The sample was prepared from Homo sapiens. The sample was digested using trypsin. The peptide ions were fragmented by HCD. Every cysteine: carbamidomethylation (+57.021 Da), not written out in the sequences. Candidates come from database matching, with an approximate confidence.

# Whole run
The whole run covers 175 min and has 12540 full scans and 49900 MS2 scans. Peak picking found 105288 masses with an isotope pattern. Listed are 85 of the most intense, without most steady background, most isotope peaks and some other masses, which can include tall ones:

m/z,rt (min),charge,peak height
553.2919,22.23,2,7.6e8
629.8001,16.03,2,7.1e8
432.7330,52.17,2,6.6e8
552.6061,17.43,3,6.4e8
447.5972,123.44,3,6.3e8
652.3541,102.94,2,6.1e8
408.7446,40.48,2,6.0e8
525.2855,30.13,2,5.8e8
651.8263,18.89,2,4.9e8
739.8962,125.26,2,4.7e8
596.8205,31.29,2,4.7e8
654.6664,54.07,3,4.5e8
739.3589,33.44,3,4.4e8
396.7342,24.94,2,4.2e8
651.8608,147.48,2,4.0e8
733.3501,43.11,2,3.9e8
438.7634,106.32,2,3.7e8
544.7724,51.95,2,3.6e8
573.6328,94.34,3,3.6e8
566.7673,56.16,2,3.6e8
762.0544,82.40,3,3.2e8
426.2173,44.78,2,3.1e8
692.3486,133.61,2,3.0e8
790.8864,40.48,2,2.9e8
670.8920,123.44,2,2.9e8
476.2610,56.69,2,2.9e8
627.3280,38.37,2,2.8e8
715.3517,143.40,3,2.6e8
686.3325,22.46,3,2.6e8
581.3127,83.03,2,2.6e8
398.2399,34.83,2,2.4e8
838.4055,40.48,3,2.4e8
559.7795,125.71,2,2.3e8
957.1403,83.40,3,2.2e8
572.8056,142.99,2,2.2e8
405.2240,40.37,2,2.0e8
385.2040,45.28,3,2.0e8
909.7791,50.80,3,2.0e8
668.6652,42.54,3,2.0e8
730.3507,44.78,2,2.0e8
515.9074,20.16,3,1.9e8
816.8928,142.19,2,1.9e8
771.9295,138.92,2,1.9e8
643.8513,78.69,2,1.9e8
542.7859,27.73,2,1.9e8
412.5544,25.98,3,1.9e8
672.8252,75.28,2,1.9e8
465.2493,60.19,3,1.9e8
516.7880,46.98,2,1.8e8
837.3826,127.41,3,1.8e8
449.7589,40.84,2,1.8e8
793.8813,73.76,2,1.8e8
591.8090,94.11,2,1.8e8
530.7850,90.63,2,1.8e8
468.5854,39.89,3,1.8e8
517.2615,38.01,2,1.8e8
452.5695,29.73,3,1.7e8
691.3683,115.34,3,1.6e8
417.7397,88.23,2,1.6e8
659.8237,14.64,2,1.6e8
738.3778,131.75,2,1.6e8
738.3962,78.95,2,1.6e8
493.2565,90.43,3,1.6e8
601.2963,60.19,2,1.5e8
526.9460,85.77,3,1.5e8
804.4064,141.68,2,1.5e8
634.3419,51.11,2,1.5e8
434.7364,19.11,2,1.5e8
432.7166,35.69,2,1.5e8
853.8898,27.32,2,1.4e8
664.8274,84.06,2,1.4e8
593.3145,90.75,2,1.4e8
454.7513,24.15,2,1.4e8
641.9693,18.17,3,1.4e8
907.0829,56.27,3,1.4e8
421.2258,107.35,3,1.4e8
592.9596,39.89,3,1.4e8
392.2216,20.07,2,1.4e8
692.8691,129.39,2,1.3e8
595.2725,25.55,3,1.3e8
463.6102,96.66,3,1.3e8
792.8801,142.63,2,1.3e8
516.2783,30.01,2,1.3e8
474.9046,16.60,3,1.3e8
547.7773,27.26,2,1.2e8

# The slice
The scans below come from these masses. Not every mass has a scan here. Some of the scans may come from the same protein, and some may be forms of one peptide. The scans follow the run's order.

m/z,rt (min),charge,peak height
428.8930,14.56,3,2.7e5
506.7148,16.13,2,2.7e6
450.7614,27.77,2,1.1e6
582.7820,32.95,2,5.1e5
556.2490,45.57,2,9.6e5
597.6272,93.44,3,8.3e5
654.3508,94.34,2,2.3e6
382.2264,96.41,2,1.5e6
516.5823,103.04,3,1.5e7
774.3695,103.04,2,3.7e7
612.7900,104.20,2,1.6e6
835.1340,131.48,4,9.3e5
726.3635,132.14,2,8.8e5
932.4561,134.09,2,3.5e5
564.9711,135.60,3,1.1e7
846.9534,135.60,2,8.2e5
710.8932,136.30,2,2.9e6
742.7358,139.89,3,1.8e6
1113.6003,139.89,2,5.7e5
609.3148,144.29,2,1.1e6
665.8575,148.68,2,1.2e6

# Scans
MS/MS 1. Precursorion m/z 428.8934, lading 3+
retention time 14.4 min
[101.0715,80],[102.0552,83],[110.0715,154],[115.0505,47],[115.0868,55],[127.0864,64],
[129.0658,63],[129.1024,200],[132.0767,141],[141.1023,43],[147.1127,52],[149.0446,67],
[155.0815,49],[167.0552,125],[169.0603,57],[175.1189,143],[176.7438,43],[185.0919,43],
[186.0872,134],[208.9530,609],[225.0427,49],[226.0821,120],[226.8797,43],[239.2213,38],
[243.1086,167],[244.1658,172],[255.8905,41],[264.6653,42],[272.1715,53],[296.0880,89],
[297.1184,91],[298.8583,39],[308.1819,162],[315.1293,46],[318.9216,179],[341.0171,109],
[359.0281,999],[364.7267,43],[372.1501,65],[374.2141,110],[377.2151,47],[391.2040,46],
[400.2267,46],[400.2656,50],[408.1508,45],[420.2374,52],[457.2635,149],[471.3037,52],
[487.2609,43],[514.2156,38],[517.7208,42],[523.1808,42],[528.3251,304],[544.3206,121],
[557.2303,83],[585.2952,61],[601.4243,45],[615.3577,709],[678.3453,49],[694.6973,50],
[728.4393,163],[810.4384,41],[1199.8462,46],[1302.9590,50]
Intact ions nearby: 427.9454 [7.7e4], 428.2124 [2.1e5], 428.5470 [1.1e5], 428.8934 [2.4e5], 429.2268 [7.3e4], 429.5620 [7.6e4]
First choice: NQEGQISGARPK
Est. probability: 99%
What each peak is: 101.0715 -> imm Q; 102.0552 -> imm E; 129.1024 -> y1-H2O+; 147.1127 -> y1+; 226.0821 -> b2-NH3+; 243.1086 -> b2+; 244.1658 -> y2+; 264.6653 -> y5++; 297.1184 -> internal QEG-H2O; 308.1819 -> y6++; 315.1293 -> internal QEG; 364.7267 -> y7++; 372.1501 -> b3+; 400.2656 -> y3+; 420.2374 -> y8-NH3++; 457.2635 -> y9++; 471.3037 -> y4+; 528.3251 -> y5+; 557.2303 -> b5+; 615.3577 -> y6+; 728.4393 -> y7+

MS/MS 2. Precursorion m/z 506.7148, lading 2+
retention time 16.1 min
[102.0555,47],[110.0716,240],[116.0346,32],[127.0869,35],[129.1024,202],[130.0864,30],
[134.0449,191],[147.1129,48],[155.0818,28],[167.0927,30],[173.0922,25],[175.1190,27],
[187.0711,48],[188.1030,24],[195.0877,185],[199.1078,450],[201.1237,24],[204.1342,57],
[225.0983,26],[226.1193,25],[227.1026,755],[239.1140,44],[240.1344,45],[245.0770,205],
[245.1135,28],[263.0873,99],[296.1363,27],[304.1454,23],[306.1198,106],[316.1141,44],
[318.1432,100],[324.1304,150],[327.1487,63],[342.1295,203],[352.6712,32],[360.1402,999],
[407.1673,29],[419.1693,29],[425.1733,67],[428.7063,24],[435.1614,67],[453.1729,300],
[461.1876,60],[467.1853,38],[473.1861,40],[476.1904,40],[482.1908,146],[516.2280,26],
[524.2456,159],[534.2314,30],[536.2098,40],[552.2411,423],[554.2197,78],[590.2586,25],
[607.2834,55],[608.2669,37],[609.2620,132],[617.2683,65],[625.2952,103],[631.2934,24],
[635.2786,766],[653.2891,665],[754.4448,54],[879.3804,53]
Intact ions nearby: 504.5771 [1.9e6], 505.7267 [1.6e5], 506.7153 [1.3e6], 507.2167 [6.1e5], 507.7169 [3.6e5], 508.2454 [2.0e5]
First choice: HGEEVTPED
Est. probability: 99%
What each peak is: 102.0555 -> imm E; 110.0716 -> imm H; 116.0346 -> y1-H2O+; 134.0449 -> y1+; 167.0927 -> a2+; 187.0711 -> internal GE; 195.0877 -> b2+; 199.1078 -> internal TP; 201.1237 -> internal VT; 227.1026 -> internal PE; 245.0770 -> y2-H2O+; 263.0873 -> y2+; 296.1363 -> a3+; 306.1198 -> b3-H2O+; 316.1141 -> internal GEE; 318.1432 -> b6-H2O++; 324.1304 -> b3+; 327.1487 -> b6++; 342.1295 -> y3-H2O+; 360.1402 -> y3+; 435.1614 -> b4-H2O+; 453.1729 -> b4+; 461.1876 -> y4+; 524.2456 -> a5+; 534.2314 -> b5-H2O+; 552.2411 -> b5+; 625.2952 -> a6+; 635.2786 -> b6-H2O+; 653.2891 -> b6+; 879.3804 -> b8+

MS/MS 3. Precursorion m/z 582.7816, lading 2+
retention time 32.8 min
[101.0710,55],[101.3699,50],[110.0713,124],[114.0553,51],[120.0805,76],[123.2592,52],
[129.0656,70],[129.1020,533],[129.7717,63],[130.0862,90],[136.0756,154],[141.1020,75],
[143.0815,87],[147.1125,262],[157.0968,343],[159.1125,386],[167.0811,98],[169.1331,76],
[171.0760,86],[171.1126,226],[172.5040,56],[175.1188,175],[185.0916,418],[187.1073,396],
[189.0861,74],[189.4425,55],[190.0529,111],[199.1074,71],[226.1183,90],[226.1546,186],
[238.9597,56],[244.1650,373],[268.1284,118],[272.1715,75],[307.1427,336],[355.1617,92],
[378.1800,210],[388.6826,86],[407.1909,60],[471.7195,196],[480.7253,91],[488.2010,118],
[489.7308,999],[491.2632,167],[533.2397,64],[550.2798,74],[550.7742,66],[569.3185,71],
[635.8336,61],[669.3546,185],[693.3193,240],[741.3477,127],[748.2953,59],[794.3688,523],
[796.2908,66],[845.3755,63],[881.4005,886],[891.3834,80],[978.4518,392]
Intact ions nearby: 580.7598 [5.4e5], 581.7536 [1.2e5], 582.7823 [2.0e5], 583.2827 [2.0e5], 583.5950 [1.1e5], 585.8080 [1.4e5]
First choice: VSPSTSDLACK
Est. probability: 99%
What each peak is: 129.1020 -> y1-H2O+; 130.0862 -> y1-NH3+; 147.1125 -> y1+; 157.0968 -> internal SP-CO; 159.1125 -> a2+; 167.0811 -> internal SP-H2O; 171.0760 -> internal ST-H2O; 185.0916 -> internal SP; 187.1073 -> b2+; 189.0861 -> internal ST; 307.1427 -> y2+; 378.1800 -> y3+; 388.6826 -> y7-H2O++; 480.7253 -> y9-H2O++; 488.2010 -> internal PSTSD; 489.7308 -> y9++; 491.2632 -> y4+; 693.3193 -> y6+; 794.3688 -> y7+; 881.4005 -> y8+; 978.4518 -> y9+

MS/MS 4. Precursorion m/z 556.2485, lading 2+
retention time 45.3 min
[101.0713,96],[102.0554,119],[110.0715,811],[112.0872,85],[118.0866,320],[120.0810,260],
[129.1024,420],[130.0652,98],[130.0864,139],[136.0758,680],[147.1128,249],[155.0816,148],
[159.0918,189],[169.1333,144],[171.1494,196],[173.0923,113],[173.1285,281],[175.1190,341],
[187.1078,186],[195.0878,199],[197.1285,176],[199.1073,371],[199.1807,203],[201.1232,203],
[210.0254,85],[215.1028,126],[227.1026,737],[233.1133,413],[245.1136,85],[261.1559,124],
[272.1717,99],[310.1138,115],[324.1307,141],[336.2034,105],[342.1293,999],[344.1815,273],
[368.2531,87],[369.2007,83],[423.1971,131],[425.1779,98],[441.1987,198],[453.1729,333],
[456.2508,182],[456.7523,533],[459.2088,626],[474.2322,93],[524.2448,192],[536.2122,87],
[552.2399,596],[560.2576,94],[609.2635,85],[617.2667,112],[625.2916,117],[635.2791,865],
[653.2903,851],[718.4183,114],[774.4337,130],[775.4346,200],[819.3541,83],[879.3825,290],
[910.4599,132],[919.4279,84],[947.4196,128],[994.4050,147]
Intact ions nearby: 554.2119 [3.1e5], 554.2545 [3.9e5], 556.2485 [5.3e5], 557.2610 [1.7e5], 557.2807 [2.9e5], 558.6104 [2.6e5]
Compared with scan 2, this peptide measures about 99.07 Da heavier. Recurring here: that scan's b2+, b3+, b4+, b5+, b6+ and b8+. Moved by the same mass: that scan's y1+ to 233.1133 (y2+ here), y3+ to 459.2088 (y4+ here), y4+ to 560.2576 (y5+ here).
First choice: HGEEVTPEDV
Est. probability: 99%
What each peak is: 102.0554 -> imm E; 110.0715 -> imm H; 118.0866 -> y1+; 195.0878 -> b2+; 215.1028 -> y2-H2O+; 233.1133 -> y2+; 324.1307 -> b3+; 342.1293 -> internal PED; 425.1779 -> a4+; 441.1987 -> y4-H2O+; 453.1729 -> b4+; 459.2088 -> y4+; 524.2448 -> a5+; 552.2399 -> b5+; 560.2576 -> y5+; 625.2916 -> a6+; 635.2791 -> b6-H2O+; 653.2903 -> b6+; 879.3825 -> b8+; 994.4050 -> b9+

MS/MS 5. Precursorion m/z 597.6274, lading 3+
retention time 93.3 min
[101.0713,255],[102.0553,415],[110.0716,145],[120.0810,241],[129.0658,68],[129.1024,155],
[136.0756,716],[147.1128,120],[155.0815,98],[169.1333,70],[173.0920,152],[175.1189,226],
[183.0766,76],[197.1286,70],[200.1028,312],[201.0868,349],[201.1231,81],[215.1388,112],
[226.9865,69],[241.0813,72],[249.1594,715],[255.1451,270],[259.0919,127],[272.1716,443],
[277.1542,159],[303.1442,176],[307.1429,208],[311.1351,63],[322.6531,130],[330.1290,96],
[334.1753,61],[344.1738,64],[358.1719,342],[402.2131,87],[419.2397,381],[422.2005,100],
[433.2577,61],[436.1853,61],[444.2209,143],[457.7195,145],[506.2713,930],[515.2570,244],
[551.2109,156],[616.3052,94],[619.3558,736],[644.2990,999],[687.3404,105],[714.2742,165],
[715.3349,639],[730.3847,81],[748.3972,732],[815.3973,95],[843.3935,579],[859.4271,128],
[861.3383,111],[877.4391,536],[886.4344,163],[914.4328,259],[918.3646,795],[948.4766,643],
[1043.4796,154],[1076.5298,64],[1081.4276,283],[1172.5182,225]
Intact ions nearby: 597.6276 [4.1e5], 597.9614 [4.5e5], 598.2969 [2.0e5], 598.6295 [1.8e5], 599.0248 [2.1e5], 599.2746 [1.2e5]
First choice: SRAEAEAQAEELSFPR
Est. probability: 99%
What each peak is: 101.0713 -> imm Q; 102.0553 -> imm E; 120.0810 -> imm F; 173.0920 -> internal AE-CO; 175.1189 -> y1+; 183.0766 -> internal AE-H2O; 200.1028 -> internal AQ; 201.0868 -> internal AE; 201.1231 -> internal LS; 241.0813 -> internal EE-H2O; 255.1451 -> y2-NH3+; 259.0919 -> internal EE; 272.1716 -> y2+; 322.6531 -> b6++; 330.1290 -> internal EAE; 358.1719 -> b7++; 402.2131 -> y3-NH3+; 419.2397 -> y3+; 422.2005 -> b8++; 444.2209 -> b4+; 457.7195 -> b9++; 506.2713 -> y4+; 515.2570 -> b5+; 616.3052 -> a6+; 619.3558 -> y5+; 644.2990 -> b6+; 687.3404 -> a7+; 715.3349 -> b7+; 730.3847 -> y6-H2O+; 748.3972 -> y6+; 815.3973 -> a8+; 843.3935 -> b8+; 859.4271 -> y7-H2O+; 877.4391 -> y7+; 886.4344 -> a9+; 914.4328 -> b9+; 948.4766 -> y8+; 1043.4796 -> b10+; 1076.5298 -> y9+; 1172.5182 -> b11+

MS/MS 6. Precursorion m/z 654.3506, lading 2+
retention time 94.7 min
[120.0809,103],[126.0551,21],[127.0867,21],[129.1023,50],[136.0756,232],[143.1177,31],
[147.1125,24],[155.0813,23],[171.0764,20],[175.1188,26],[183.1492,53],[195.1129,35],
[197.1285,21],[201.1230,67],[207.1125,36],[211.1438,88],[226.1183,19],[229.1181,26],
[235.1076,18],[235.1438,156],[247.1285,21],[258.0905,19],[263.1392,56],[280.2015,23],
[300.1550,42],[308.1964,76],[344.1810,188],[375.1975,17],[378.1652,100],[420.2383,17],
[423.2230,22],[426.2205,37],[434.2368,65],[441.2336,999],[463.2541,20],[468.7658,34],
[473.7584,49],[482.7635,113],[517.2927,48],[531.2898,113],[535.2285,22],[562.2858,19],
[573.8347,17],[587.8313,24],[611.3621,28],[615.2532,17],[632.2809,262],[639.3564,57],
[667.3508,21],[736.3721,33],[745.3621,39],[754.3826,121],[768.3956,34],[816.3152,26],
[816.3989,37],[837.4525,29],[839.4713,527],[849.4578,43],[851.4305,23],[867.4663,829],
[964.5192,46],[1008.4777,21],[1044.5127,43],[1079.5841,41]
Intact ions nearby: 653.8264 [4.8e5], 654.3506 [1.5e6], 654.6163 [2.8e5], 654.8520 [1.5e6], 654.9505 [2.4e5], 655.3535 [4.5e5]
First choice: VEGRPGASLPPLD
Est. probability: 99%
What each peak is: 127.0867 -> internal PG-CO; 155.0813 -> internal PG; 183.1492 -> internal LP-CO; 195.1129 -> internal PP; 201.1230 -> a2+; 211.1438 -> internal LP; 226.1183 -> internal PGA; 229.1181 -> b2+; 247.1285 -> y2+; 308.1964 -> internal LPP; 344.1810 -> y3+; 423.2230 -> y4-H2O+; 434.2368 -> b9++; 441.2336 -> y4+; 473.7584 -> b10-H2O++; 482.7635 -> b10++; 531.2898 -> b11++; 587.8313 -> b12++; 639.3564 -> a7+; 667.3508 -> b7+; 736.3721 -> b8-H2O+; 754.3826 -> b8+; 839.4713 -> a9+; 849.4578 -> b9-H2O+; 867.4663 -> b9+; 964.5192 -> b10+; 1079.5841 -> y11+

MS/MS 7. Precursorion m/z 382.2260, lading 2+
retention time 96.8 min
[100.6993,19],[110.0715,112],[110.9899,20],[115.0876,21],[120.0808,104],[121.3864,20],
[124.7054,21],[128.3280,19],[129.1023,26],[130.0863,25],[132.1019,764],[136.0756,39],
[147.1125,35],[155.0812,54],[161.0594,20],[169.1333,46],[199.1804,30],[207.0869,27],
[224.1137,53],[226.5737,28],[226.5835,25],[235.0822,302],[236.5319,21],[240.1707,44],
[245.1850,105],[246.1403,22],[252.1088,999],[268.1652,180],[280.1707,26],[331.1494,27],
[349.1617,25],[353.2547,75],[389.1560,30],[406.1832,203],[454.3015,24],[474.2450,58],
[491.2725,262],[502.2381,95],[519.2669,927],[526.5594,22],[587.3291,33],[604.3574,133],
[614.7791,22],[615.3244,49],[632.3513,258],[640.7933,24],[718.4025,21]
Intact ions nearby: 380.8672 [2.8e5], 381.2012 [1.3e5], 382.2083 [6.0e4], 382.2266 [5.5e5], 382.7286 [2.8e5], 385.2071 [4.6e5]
First choice: NHPGLLL
Est. probability: 98%
What each peak is: 110.0715 -> imm H; 132.1019 -> y1+; 155.0812 -> internal PG; 224.1137 -> a2+; 235.0822 -> b2-NH3+; 245.1850 -> y2+; 252.1088 -> b2+; 268.1652 -> internal PGL; 331.1494 -> b3-H2O+; 349.1617 -> b3+; 389.1560 -> b4-NH3+; 406.1832 -> b4+; 491.2725 -> a5+; 502.2381 -> b5-NH3+; 519.2669 -> b5+; 604.3574 -> a6+; 615.3244 -> b6-NH3+; 632.3513 -> b6+

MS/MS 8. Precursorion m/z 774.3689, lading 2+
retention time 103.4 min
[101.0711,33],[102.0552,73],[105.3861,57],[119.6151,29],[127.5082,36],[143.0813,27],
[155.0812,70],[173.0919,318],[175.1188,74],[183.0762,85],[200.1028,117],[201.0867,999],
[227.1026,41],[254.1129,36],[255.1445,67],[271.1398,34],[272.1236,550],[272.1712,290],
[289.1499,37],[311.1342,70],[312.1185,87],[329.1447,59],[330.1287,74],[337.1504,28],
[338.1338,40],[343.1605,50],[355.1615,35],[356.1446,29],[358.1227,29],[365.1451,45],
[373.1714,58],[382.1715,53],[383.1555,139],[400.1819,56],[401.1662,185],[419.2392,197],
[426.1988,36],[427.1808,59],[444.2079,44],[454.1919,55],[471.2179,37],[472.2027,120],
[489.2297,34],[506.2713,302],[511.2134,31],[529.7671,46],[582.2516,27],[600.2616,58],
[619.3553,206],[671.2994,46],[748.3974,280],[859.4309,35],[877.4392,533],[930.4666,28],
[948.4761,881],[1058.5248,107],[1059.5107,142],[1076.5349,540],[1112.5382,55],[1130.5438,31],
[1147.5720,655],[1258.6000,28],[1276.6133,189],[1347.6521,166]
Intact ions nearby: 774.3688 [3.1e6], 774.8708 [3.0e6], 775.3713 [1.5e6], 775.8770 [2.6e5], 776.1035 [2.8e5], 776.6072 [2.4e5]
Compared with scan 5, the neutral mass is about 243.14 Da lighter. The peaks in common include that scan's y2+, y3+, y4+, y5+, y6+, y7+, y8+ and y9+. Moved by the same mass: that scan's b4+ to 201.0867 (b2+ here), b5+ to 272.1236 (b3+ here), b6+ to 401.1662 (b4+ here), b7+ to 472.2027 (b5+ here), b8+ to 600.2616 (b6+ here).
First choice: AEAEAQAEELSFPR
Est. probability: 99%
What each peak is: 101.0711 -> imm Q; 102.0552 -> imm E; 173.0919 -> a2+; 175.1188 -> y1+; 183.0762 -> b2-H2O+; 200.1028 -> internal AQ; 201.0867 -> b2+; 254.1129 -> b3-H2O+; 255.1445 -> y2-NH3+; 271.1398 -> internal AQA; 272.1236 -> b3+; 272.1712 -> y2+; 311.1342 -> internal EAQ-H2O; 312.1185 -> internal EAE-H2O; 329.1447 -> internal EAQ; 330.1287 -> internal EAE; 373.1714 -> a4+; 383.1555 -> b4-H2O+; 400.1819 -> internal AEAQ; 401.1662 -> b4+; 419.2392 -> y3+; 444.2079 -> a5+; 454.1919 -> b5-H2O+; 472.2027 -> b5+; 506.2713 -> y4+; 529.7671 -> y9-H2O++; 582.2516 -> b6-H2O+; 600.2616 -> b6+; 619.3553 -> y5+; 671.2994 -> b7+; 748.3974 -> y6+; 859.4309 -> y7-H2O+; 877.4392 -> y7+; 930.4666 -> y8-H2O+; 948.4761 -> y8+; 1058.5248 -> y9-H2O+; 1059.5107 -> y9-NH3+; 1076.5349 -> y9+; 1130.5438 -> y10-NH3+; 1147.5720 -> y10+; 1258.6000 -> y11-H2O+; 1276.6133 -> y11+; 1347.6521 -> y12+

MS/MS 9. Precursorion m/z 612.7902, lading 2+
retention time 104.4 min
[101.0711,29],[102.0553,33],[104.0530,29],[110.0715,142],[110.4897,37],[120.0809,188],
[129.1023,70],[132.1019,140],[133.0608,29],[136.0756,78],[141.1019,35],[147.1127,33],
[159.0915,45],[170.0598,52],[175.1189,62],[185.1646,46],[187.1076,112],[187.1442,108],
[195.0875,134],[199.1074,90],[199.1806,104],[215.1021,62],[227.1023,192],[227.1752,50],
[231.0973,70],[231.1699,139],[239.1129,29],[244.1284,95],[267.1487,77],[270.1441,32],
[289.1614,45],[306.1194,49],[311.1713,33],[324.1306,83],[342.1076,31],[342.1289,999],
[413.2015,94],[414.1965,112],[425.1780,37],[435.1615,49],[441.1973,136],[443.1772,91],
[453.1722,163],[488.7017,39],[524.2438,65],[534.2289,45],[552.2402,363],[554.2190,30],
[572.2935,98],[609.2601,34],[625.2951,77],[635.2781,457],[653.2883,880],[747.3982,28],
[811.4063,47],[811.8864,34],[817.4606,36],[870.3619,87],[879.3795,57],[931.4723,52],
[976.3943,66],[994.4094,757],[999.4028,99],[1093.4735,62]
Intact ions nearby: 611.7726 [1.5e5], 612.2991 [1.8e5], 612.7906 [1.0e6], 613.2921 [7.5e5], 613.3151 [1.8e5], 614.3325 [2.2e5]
Compared with scan 4, the neutral mass is about 113.08 Da heavier. The peaks in common include that scan's b2+, b3+, b4+, b5+, b6+, b8+ and b9+. Shifted by that mass: that scan's y1+ to 231.1699 (y2+ here), y4+ to 572.2935 (y5+ here).
First choice: HGEEVTPEDVL
Est. probability: 99%
What each peak is: 102.0553 -> imm E; 110.0715 -> imm H; 132.1019 -> y1+; 187.1076 -> internal DV-CO; 195.0875 -> b2+; 199.1074 -> internal TP; 215.1021 -> internal DV; 227.1023 -> internal PE; 231.1699 -> y2+; 306.1194 -> b3-H2O+; 324.1306 -> b3+; 342.1289 -> internal PED; 425.1780 -> a4+; 435.1615 -> b4-H2O+; 441.1973 -> internal PEDV; 443.1772 -> internal TPED; 453.1722 -> b4+; 488.7017 -> b9-H2O++; 524.2438 -> a5+; 534.2289 -> b5-H2O+; 552.2402 -> b5+; 572.2935 -> y5+; 625.2951 -> a6+; 635.2781 -> b6-H2O+; 653.2883 -> b6+; 879.3795 -> b8+; 976.3943 -> b9-H2O+; 994.4094 -> b9+; 1093.4735 -> b10+

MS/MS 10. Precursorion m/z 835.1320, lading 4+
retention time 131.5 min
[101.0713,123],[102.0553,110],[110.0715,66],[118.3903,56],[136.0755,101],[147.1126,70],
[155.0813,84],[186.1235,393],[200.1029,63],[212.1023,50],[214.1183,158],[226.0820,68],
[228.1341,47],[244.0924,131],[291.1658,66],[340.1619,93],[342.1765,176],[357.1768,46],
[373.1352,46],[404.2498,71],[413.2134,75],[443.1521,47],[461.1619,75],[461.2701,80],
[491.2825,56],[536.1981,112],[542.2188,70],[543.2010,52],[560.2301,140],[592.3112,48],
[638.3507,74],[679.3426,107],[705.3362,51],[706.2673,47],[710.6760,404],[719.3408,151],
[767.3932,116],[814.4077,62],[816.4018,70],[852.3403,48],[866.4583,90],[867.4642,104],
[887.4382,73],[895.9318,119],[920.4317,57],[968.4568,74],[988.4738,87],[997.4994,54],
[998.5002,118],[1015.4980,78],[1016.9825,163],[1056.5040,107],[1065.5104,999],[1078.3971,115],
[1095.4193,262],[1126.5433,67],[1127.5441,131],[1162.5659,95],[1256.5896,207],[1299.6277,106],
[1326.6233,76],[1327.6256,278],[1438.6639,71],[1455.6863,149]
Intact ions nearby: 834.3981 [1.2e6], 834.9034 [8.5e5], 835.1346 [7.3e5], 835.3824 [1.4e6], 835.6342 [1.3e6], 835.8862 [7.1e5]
First choice: SGNSDVYENEIPGGQYTNLHFQAHSMGLGSK
Est. probability: 99%
What each peak is: 101.0713 -> imm Q; 102.0553 -> imm E; 110.0715 -> imm H; 136.0755 -> imm Y; 147.1126 -> y1+; 155.0813 -> internal PG; 200.1029 -> internal QA; 212.1023 -> internal PGG; 226.0820 -> internal EN-H2O; 228.1341 -> internal NL; 244.0924 -> internal EN; 291.1658 -> y3+; 340.1619 -> internal PGGQ; 357.1768 -> internal NEI; 373.1352 -> internal ENE; 404.2498 -> y4+; 443.1521 -> b5-H2O+; 461.1619 -> b5+; 461.2701 -> y5+; 536.1981 -> internal YENE; 542.2188 -> b6-H2O+; 543.2010 -> b6-NH3+; 560.2301 -> b6+; 592.3112 -> y6+; 679.3426 -> y7+; 706.2673 -> b7-NH3+; 710.6760 -> y20+++; 814.4077 -> y15++; 816.4018 -> y8+; 852.3403 -> b8+; 887.4382 -> y9+; 895.9318 -> y16++; 988.4738 -> y18++; 1015.4980 -> y10+; 1016.9825 -> y19++; 1056.5040 -> y20-H2O++; 1065.5104 -> y20++; 1078.3971 -> b10-NH3+; 1095.4193 -> b10+; 1162.5659 -> y11+; 1299.6277 -> y12+
Probable co-eluting peptide: NVQAEEMVEFSSGLK/2 at m/z 834.40, with 214.1183 -> b2+; 342.1765 -> b3+; 413.2134 -> b4+; 491.2825 -> y5+; 638.3507 -> y6+; 767.3932 -> y7+; 866.4583 -> y8+; 997.4994 -> y9+; 1126.5433 -> y10+; 1326.6233 -> y12+

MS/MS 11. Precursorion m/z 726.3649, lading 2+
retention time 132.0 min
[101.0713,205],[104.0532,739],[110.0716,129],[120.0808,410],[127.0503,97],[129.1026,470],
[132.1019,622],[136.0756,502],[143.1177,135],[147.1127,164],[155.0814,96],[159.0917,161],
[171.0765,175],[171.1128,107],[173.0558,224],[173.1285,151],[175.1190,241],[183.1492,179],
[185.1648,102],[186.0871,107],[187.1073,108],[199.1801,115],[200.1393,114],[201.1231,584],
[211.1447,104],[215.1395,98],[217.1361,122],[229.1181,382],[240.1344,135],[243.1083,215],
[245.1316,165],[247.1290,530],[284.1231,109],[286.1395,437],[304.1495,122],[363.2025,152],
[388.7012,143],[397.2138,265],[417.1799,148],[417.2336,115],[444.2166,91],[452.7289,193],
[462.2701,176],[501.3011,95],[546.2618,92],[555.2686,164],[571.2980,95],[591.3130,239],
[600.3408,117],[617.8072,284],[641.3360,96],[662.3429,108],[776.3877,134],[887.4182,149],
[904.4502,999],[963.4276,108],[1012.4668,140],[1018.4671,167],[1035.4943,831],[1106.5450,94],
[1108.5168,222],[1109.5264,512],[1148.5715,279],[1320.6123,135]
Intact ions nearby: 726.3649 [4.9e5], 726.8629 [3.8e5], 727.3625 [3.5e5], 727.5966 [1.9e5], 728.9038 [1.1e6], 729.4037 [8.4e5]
First choice: KAYVEANQMLGDL
Est. probability: 99%
What each peak is: 101.0713 -> imm Q; 104.0532 -> imm M; 132.1019 -> y1+; 136.0756 -> imm Y; 143.1177 -> internal LG-CO; 171.1128 -> internal LG; 173.0558 -> internal GD; 186.0871 -> internal AN; 200.1393 -> b2+; 217.1361 -> internal ML-CO; 229.1181 -> y2-H2O+; 243.1083 -> internal NQ; 245.1316 -> internal ML; 247.1290 -> y2+; 286.1395 -> y3-H2O+; 304.1495 -> y3+; 363.2025 -> b3+; 388.7012 -> b7++; 417.1799 -> internal MLGD; 417.2336 -> y4+; 444.2166 -> b8-NH3++; 452.7289 -> b8++; 462.2701 -> b4+; 591.3130 -> b5+; 662.3429 -> b6+; 776.3877 -> b7+; 887.4182 -> b8-NH3+; 904.4502 -> b8+; 1018.4671 -> b9-NH3+; 1035.4943 -> b9+; 1148.5715 -> b10+; 1320.6123 -> b12+

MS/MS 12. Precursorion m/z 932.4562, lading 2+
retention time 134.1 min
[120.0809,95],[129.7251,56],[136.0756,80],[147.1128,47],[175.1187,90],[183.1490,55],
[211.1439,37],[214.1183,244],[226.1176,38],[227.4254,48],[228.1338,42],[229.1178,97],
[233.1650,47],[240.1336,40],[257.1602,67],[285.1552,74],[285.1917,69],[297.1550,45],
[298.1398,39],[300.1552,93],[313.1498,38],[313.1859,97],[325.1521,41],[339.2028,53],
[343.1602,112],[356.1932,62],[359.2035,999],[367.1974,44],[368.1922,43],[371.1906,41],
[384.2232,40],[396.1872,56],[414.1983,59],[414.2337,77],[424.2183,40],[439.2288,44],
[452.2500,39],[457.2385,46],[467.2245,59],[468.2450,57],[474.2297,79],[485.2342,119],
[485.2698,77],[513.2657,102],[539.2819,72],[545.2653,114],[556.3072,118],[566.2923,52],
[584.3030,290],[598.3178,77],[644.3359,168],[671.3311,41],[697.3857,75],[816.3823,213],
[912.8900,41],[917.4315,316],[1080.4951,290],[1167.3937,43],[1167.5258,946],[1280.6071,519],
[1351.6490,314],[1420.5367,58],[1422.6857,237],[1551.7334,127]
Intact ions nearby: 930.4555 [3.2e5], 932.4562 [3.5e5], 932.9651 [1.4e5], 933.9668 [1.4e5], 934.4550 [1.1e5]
First choice: GGVVEAAISYTGDVADPSR
Est. probability: 99%
What each peak is: 136.0756 -> imm Y; 175.1187 -> y1+; 214.1183 -> b3+; 229.1178 -> internal VE; 285.1917 -> a4+; 300.1552 -> internal VEA; 313.1859 -> b4+; 343.1602 -> internal GDVA; 359.2035 -> y3+; 371.1906 -> internal VEAA; 424.2183 -> b5-H2O+; 474.2297 -> y4+; 485.2698 -> a6+; 513.2657 -> b6+; 545.2653 -> y5+; 556.3072 -> a7+; 566.2923 -> b7-H2O+; 584.3030 -> b7+; 644.3359 -> y6+; 697.3857 -> b8+; 816.3823 -> y8+; 917.4315 -> y9+; 1080.4951 -> y10+; 1167.5258 -> y11+; 1280.6071 -> y12+; 1351.6490 -> y13+; 1422.6857 -> y14+; 1551.7334 -> y15+

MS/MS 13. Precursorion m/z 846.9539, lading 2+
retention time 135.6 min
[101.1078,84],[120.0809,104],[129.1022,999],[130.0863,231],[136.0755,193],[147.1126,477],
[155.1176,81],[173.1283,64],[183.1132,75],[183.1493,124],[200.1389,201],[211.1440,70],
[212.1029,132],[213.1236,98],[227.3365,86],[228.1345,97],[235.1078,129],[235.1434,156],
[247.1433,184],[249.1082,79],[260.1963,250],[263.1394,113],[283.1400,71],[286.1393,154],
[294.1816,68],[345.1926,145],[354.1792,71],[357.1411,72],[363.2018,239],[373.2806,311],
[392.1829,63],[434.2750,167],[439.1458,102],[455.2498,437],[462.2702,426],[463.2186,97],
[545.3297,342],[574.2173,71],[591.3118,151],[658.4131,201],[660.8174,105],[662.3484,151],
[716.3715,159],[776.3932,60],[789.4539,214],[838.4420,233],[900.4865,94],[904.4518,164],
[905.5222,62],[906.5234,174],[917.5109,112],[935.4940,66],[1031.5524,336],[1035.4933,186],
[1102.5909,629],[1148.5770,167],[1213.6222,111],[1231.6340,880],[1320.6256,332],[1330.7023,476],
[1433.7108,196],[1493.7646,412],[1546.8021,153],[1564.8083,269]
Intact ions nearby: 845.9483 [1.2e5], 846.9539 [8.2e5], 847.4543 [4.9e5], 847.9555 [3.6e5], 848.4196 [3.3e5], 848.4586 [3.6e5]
Against scan 11, this peptide measures about 241.18 Da heavier. Shared peaks include scan 11's b4+, b5+, b6+, b7+, b8+, b9+, b10+ and b12+. Moved by the same mass: scan 11's y1+ to 373.2806 (y3+ here), y3+ to 545.3297 (y5+ here), y4+ to 658.4131 (y6+ here).
First choice: KAYVEANQMLGDLIK
Est. probability: 99%
What each peak is: 101.1078 -> a1+; 129.1022 -> y1-H2O+; 130.0863 -> y1-NH3+; 136.0755 -> imm Y; 147.1126 -> y1+; 183.1132 -> b2-NH3+; 200.1389 -> b2+; 235.1078 -> internal AY; 235.1434 -> internal YV-CO; 260.1963 -> y2+; 263.1394 -> internal YV; 286.1393 -> internal LGD; 345.1926 -> b3-H2O+; 363.2018 -> b3+; 373.2806 -> y3+; 392.1829 -> internal YVE; 434.2750 -> a4+; 462.2702 -> b4+; 463.2186 -> internal AYVE; 545.3297 -> y5+; 591.3118 -> b5+; 658.4131 -> y6+; 660.8174 -> b12++; 662.3484 -> b6+; 776.3932 -> b7+; 789.4539 -> y7+; 838.4420 -> prec-NH3++; 900.4865 -> y8-NH3+; 904.4518 -> b8+; 917.5109 -> y8+; 1031.5524 -> y9+; 1035.4933 -> b9+; 1102.5909 -> y10+; 1148.5770 -> b10+; 1213.6222 -> y11-H2O+; 1231.6340 -> y11+; 1320.6256 -> b12+; 1330.7023 -> y12+; 1433.7108 -> b13+; 1493.7646 -> y13+; 1546.8021 -> b14+; 1564.8083 -> y14+

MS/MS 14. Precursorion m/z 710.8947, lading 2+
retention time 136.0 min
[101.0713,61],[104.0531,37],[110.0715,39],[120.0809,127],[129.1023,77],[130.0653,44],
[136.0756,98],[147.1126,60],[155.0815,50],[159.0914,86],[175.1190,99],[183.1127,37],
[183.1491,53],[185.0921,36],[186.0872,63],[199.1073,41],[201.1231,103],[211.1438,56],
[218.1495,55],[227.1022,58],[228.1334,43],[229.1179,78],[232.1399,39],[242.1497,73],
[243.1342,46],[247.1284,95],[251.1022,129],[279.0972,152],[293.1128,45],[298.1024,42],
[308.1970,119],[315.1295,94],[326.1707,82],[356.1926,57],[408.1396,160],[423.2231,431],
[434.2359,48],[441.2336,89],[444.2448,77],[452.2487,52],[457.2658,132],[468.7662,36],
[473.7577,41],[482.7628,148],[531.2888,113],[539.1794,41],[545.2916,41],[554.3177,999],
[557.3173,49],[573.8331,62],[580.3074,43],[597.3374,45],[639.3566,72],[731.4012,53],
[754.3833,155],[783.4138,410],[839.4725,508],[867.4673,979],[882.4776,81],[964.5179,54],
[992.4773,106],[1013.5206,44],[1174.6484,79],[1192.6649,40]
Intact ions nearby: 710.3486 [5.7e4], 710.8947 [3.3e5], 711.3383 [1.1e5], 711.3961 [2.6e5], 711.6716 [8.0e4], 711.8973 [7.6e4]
Compared with scan 6, this peptide measures about 113.09 Da heavier. The peaks in common include scan 6's b2+, b8+, b9+, b9++, b10+, b10++ and b11++. Moved by the same mass: scan 6's y3+ to 457.2658 (y4+ here), y4+ to 554.3177 (y5+ here), y11+ to 1192.6649 (y12+ here).
First choice: VEGRPGASLPPLDL
Est. probability: 99%
What each peak is: 155.0815 -> internal PG; 183.1491 -> internal LP-CO; 201.1231 -> a2+; 211.1438 -> internal LP; 229.1179 -> b2+; 247.1284 -> y2+; 308.1970 -> internal LPP; 326.1707 -> internal PLD; 423.2231 -> internal PPLD; 434.2359 -> b9++; 457.2658 -> y4+; 473.7577 -> b10-H2O++; 482.7628 -> b10++; 531.2888 -> b11++; 554.3177 -> y5+; 754.3833 -> b8+; 839.4725 -> a9+; 867.4673 -> b9+; 964.5179 -> b10+; 1174.6484 -> b12+; 1192.6649 -> y12+

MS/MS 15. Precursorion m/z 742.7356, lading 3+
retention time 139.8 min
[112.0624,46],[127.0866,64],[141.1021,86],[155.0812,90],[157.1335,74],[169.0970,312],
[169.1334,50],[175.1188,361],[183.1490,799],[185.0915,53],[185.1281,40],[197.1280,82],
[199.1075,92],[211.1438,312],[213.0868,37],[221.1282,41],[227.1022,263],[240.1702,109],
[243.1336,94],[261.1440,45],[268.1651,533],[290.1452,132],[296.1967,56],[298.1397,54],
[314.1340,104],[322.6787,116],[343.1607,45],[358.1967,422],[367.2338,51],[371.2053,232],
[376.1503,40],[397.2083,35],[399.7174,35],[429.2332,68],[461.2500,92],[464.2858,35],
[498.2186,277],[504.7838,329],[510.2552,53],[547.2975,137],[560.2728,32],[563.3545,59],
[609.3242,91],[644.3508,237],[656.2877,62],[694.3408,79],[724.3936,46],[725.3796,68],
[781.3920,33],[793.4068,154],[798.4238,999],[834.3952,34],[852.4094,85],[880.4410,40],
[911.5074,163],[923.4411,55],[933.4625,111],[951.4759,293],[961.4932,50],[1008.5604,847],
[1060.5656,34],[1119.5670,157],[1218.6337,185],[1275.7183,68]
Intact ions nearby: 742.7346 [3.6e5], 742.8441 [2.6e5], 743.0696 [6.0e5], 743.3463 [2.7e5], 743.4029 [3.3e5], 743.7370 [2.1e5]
First choice: ASPSPTDPVVPAVPIGPPPAGFR
Est. probability: 99%
What each peak is: 127.0866 -> internal GP-CO; 141.1021 -> internal PA-CO; 155.0812 -> internal GP; 169.0970 -> internal PA; 169.1334 -> internal PV-CO; 175.1188 -> y1+; 183.1490 -> internal PI-CO; 185.0915 -> internal SP; 197.1280 -> internal PV; 199.1075 -> internal PT; 211.1438 -> internal PI; 213.0868 -> internal DP; 268.1651 -> internal VPA; 296.1967 -> internal PVV; 314.1340 -> internal PTD; 322.6787 -> y6++; 343.1607 -> b4+; 367.2338 -> internal VVPA; 371.2053 -> y7++; 399.7174 -> y8++; 464.2858 -> internal PVVPA; 498.2186 -> internal PSPTD; 504.7838 -> y10++; 510.2552 -> internal PTDPV; 547.2975 -> y5+; 563.3545 -> internal PVVPAV; 609.3242 -> internal PTDPVV; 644.3508 -> y6+; 656.2877 -> b7+; 781.3920 -> y8-NH3+; 798.4238 -> y8+; 834.3952 -> b9-H2O+; 852.4094 -> b9+; 911.5074 -> y9+; 933.4625 -> b10-H2O+; 951.4759 -> b10+; 1008.5604 -> y10+; 1119.5670 -> b12+; 1218.6337 -> b13+; 1275.7183 -> y13+

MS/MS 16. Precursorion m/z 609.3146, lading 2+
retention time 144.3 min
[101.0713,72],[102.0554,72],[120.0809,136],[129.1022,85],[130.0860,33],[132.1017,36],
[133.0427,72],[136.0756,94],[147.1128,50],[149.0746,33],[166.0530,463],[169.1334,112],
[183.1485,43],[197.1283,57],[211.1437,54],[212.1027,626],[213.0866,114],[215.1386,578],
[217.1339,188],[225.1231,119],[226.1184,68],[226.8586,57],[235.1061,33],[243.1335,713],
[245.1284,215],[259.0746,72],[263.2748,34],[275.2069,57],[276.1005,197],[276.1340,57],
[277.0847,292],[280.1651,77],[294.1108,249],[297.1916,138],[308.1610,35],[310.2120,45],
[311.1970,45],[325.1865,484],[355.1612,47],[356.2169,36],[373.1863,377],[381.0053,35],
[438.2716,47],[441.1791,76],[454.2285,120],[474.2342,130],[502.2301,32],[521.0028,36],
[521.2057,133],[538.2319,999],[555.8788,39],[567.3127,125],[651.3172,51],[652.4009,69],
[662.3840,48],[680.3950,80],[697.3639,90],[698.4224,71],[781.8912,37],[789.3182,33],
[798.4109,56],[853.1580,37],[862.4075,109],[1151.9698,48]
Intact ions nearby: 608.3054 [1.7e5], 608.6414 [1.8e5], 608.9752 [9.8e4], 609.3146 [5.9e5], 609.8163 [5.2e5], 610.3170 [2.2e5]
First choice: ELIPNIPFQM[Oxidation]
Est. probability: 99%
What each peak is: 101.0713 -> imm Q; 102.0554 -> a1+; 120.0809 -> imm F; 166.0530 -> y1+; 183.1485 -> internal IP-CO; 211.1437 -> internal IP; 212.1027 -> internal PN; 215.1386 -> a2+; 217.1339 -> internal PF-CO; 225.1231 -> b2-H2O+; 243.1335 -> b2+; 245.1284 -> internal PF; 276.1005 -> y2-H2O+; 276.1340 -> internal FQ; 277.0847 -> y2-NH3+; 294.1108 -> y2+; 325.1865 -> internal IPN; 356.2169 -> b3+; 373.1863 -> internal PFQ; 438.2716 -> internal LIPN; 441.1791 -> y3+; 474.2342 -> y4-CH4SO+; 521.2057 -> y4-NH3+; 538.2319 -> y4+; 567.3127 -> b5+; 651.3172 -> y5+; 652.4009 -> a6+; 662.3840 -> b6-H2O+; 680.3950 -> b6+; 697.3639 -> internal PNIPFQ; 798.4109 -> y7-CH4SO+; 862.4075 -> y7+

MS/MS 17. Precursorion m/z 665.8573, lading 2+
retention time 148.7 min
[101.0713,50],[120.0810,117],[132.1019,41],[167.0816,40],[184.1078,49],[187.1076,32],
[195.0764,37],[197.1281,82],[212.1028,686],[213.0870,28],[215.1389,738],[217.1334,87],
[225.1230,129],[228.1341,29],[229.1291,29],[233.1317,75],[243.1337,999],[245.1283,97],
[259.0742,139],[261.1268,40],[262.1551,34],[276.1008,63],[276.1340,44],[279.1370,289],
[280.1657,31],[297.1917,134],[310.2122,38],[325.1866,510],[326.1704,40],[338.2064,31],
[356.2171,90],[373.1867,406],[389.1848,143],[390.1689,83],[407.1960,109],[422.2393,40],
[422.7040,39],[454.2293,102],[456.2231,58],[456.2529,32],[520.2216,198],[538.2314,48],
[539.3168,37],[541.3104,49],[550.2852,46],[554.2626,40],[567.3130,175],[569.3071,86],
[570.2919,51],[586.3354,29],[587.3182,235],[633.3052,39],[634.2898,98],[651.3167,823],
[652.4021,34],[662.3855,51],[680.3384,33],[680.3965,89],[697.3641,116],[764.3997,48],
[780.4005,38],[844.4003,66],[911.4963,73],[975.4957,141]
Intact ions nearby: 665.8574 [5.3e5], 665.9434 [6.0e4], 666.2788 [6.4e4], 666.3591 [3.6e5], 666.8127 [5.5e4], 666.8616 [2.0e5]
Relative to scan 16, the neutral mass is about 113.09 Da heavier. Shared peaks include scan 16's b2+, b3+, b5+ and b6+. Shifted by that mass: scan 16's y1+ to 279.1370 (y2+ here), y2+ to 407.1960 (y3+ here), y3+ to 554.2626 (y4+ here), y4+ to 651.3167 (y5+ here), y5+ to 764.3997 (y6+ here).
First choice: ELIPNIPFQM[Oxidation]L
Est. probability: 99%
What each peak is: 101.0713 -> imm Q; 120.0810 -> imm F; 132.1019 -> y1+; 184.1078 -> internal PN-CO; 212.1028 -> internal PN; 215.1389 -> a2+; 217.1334 -> internal PF-CO; 225.1230 -> b2-H2O+; 228.1341 -> internal NI; 243.1337 -> b2+; 245.1283 -> internal PF; 261.1268 -> y2-H2O+; 276.1008 -> internal QM[Oxidation]; 276.1340 -> internal FQ; 279.1370 -> y2+; 325.1866 -> internal IPN; 338.2064 -> b3-H2O+; 356.2171 -> b3+; 373.1867 -> internal PFQ; 389.1848 -> y3-H2O+; 390.1689 -> y3-NH3+; 407.1960 -> y3+; 422.2393 -> internal PNIP; 520.2216 -> internal PFQM[Oxidation]; 539.3168 -> a5+; 550.2852 -> b5-NH3+; 554.2626 -> y4+; 567.3130 -> b5+; 569.3071 -> internal PNIPF; 587.3182 -> y5-CH4SO+; 634.2898 -> y5-NH3+; 651.3167 -> y5+; 652.4021 -> a6+; 662.3855 -> b6-H2O+; 680.3965 -> b6+; 697.3641 -> internal PNIPFQ; 764.3997 -> y6+; 911.4963 -> y8-CH4SO+; 975.4957 -> y8+

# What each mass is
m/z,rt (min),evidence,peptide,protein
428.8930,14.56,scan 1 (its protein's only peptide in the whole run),NQEGQISGARPK,BTBD8 (rests on one peptide)
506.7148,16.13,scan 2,HGEEVTPED,PC
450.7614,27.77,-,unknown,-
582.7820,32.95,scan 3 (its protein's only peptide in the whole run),VSPSTSDLACK,UNC5A (rests on one peptide)
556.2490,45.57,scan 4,HGEEVTPEDV,PC
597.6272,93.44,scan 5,SRAEAEAQAEELSFPR,PC
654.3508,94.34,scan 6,VEGRPGASLPPLD,PC
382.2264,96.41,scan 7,NHPGLLL,PC
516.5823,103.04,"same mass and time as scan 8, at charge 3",AEAEAQAEELSFPR,PC
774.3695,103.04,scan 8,AEAEAQAEELSFPR,PC
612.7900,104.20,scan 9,HGEEVTPEDVL,PC
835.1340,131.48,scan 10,SGNSDVYENEIPGGQYTNLHFQAHSMGLGSK,PC
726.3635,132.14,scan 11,KAYVEANQMLGDL,PC
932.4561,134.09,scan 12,GGVVEAAISYTGDVADPSR,PC
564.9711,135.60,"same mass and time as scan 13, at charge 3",KAYVEANQMLGDLIK,PC
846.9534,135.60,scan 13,KAYVEANQMLGDLIK,PC
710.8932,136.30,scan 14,VEGRPGASLPPLDL,PC
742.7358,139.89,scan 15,ASPSPTDPVVPAVPIGPPPAGFR,PC
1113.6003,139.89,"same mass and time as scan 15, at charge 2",ASPSPTDPVVPAVPIGPPPAGFR,PC
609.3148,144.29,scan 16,ELIPNIPFQM[Oxidation],PC
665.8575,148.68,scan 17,ELIPNIPFQM[Oxidation]L,PC

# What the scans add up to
- Scans 2, 4, 5, 6, 7, 8, 9, 10, 11, 12, 13, 14, 15, 16 and 17: 15 peptides of Pyruvate carboxylase, mitochondrial (PC, P11498). These scans cover residues 520-542, 559-565, 632-642, 697-715, 856-886, 892-906, 927-942, 974-987 and 998-1008 of its 1178 residues.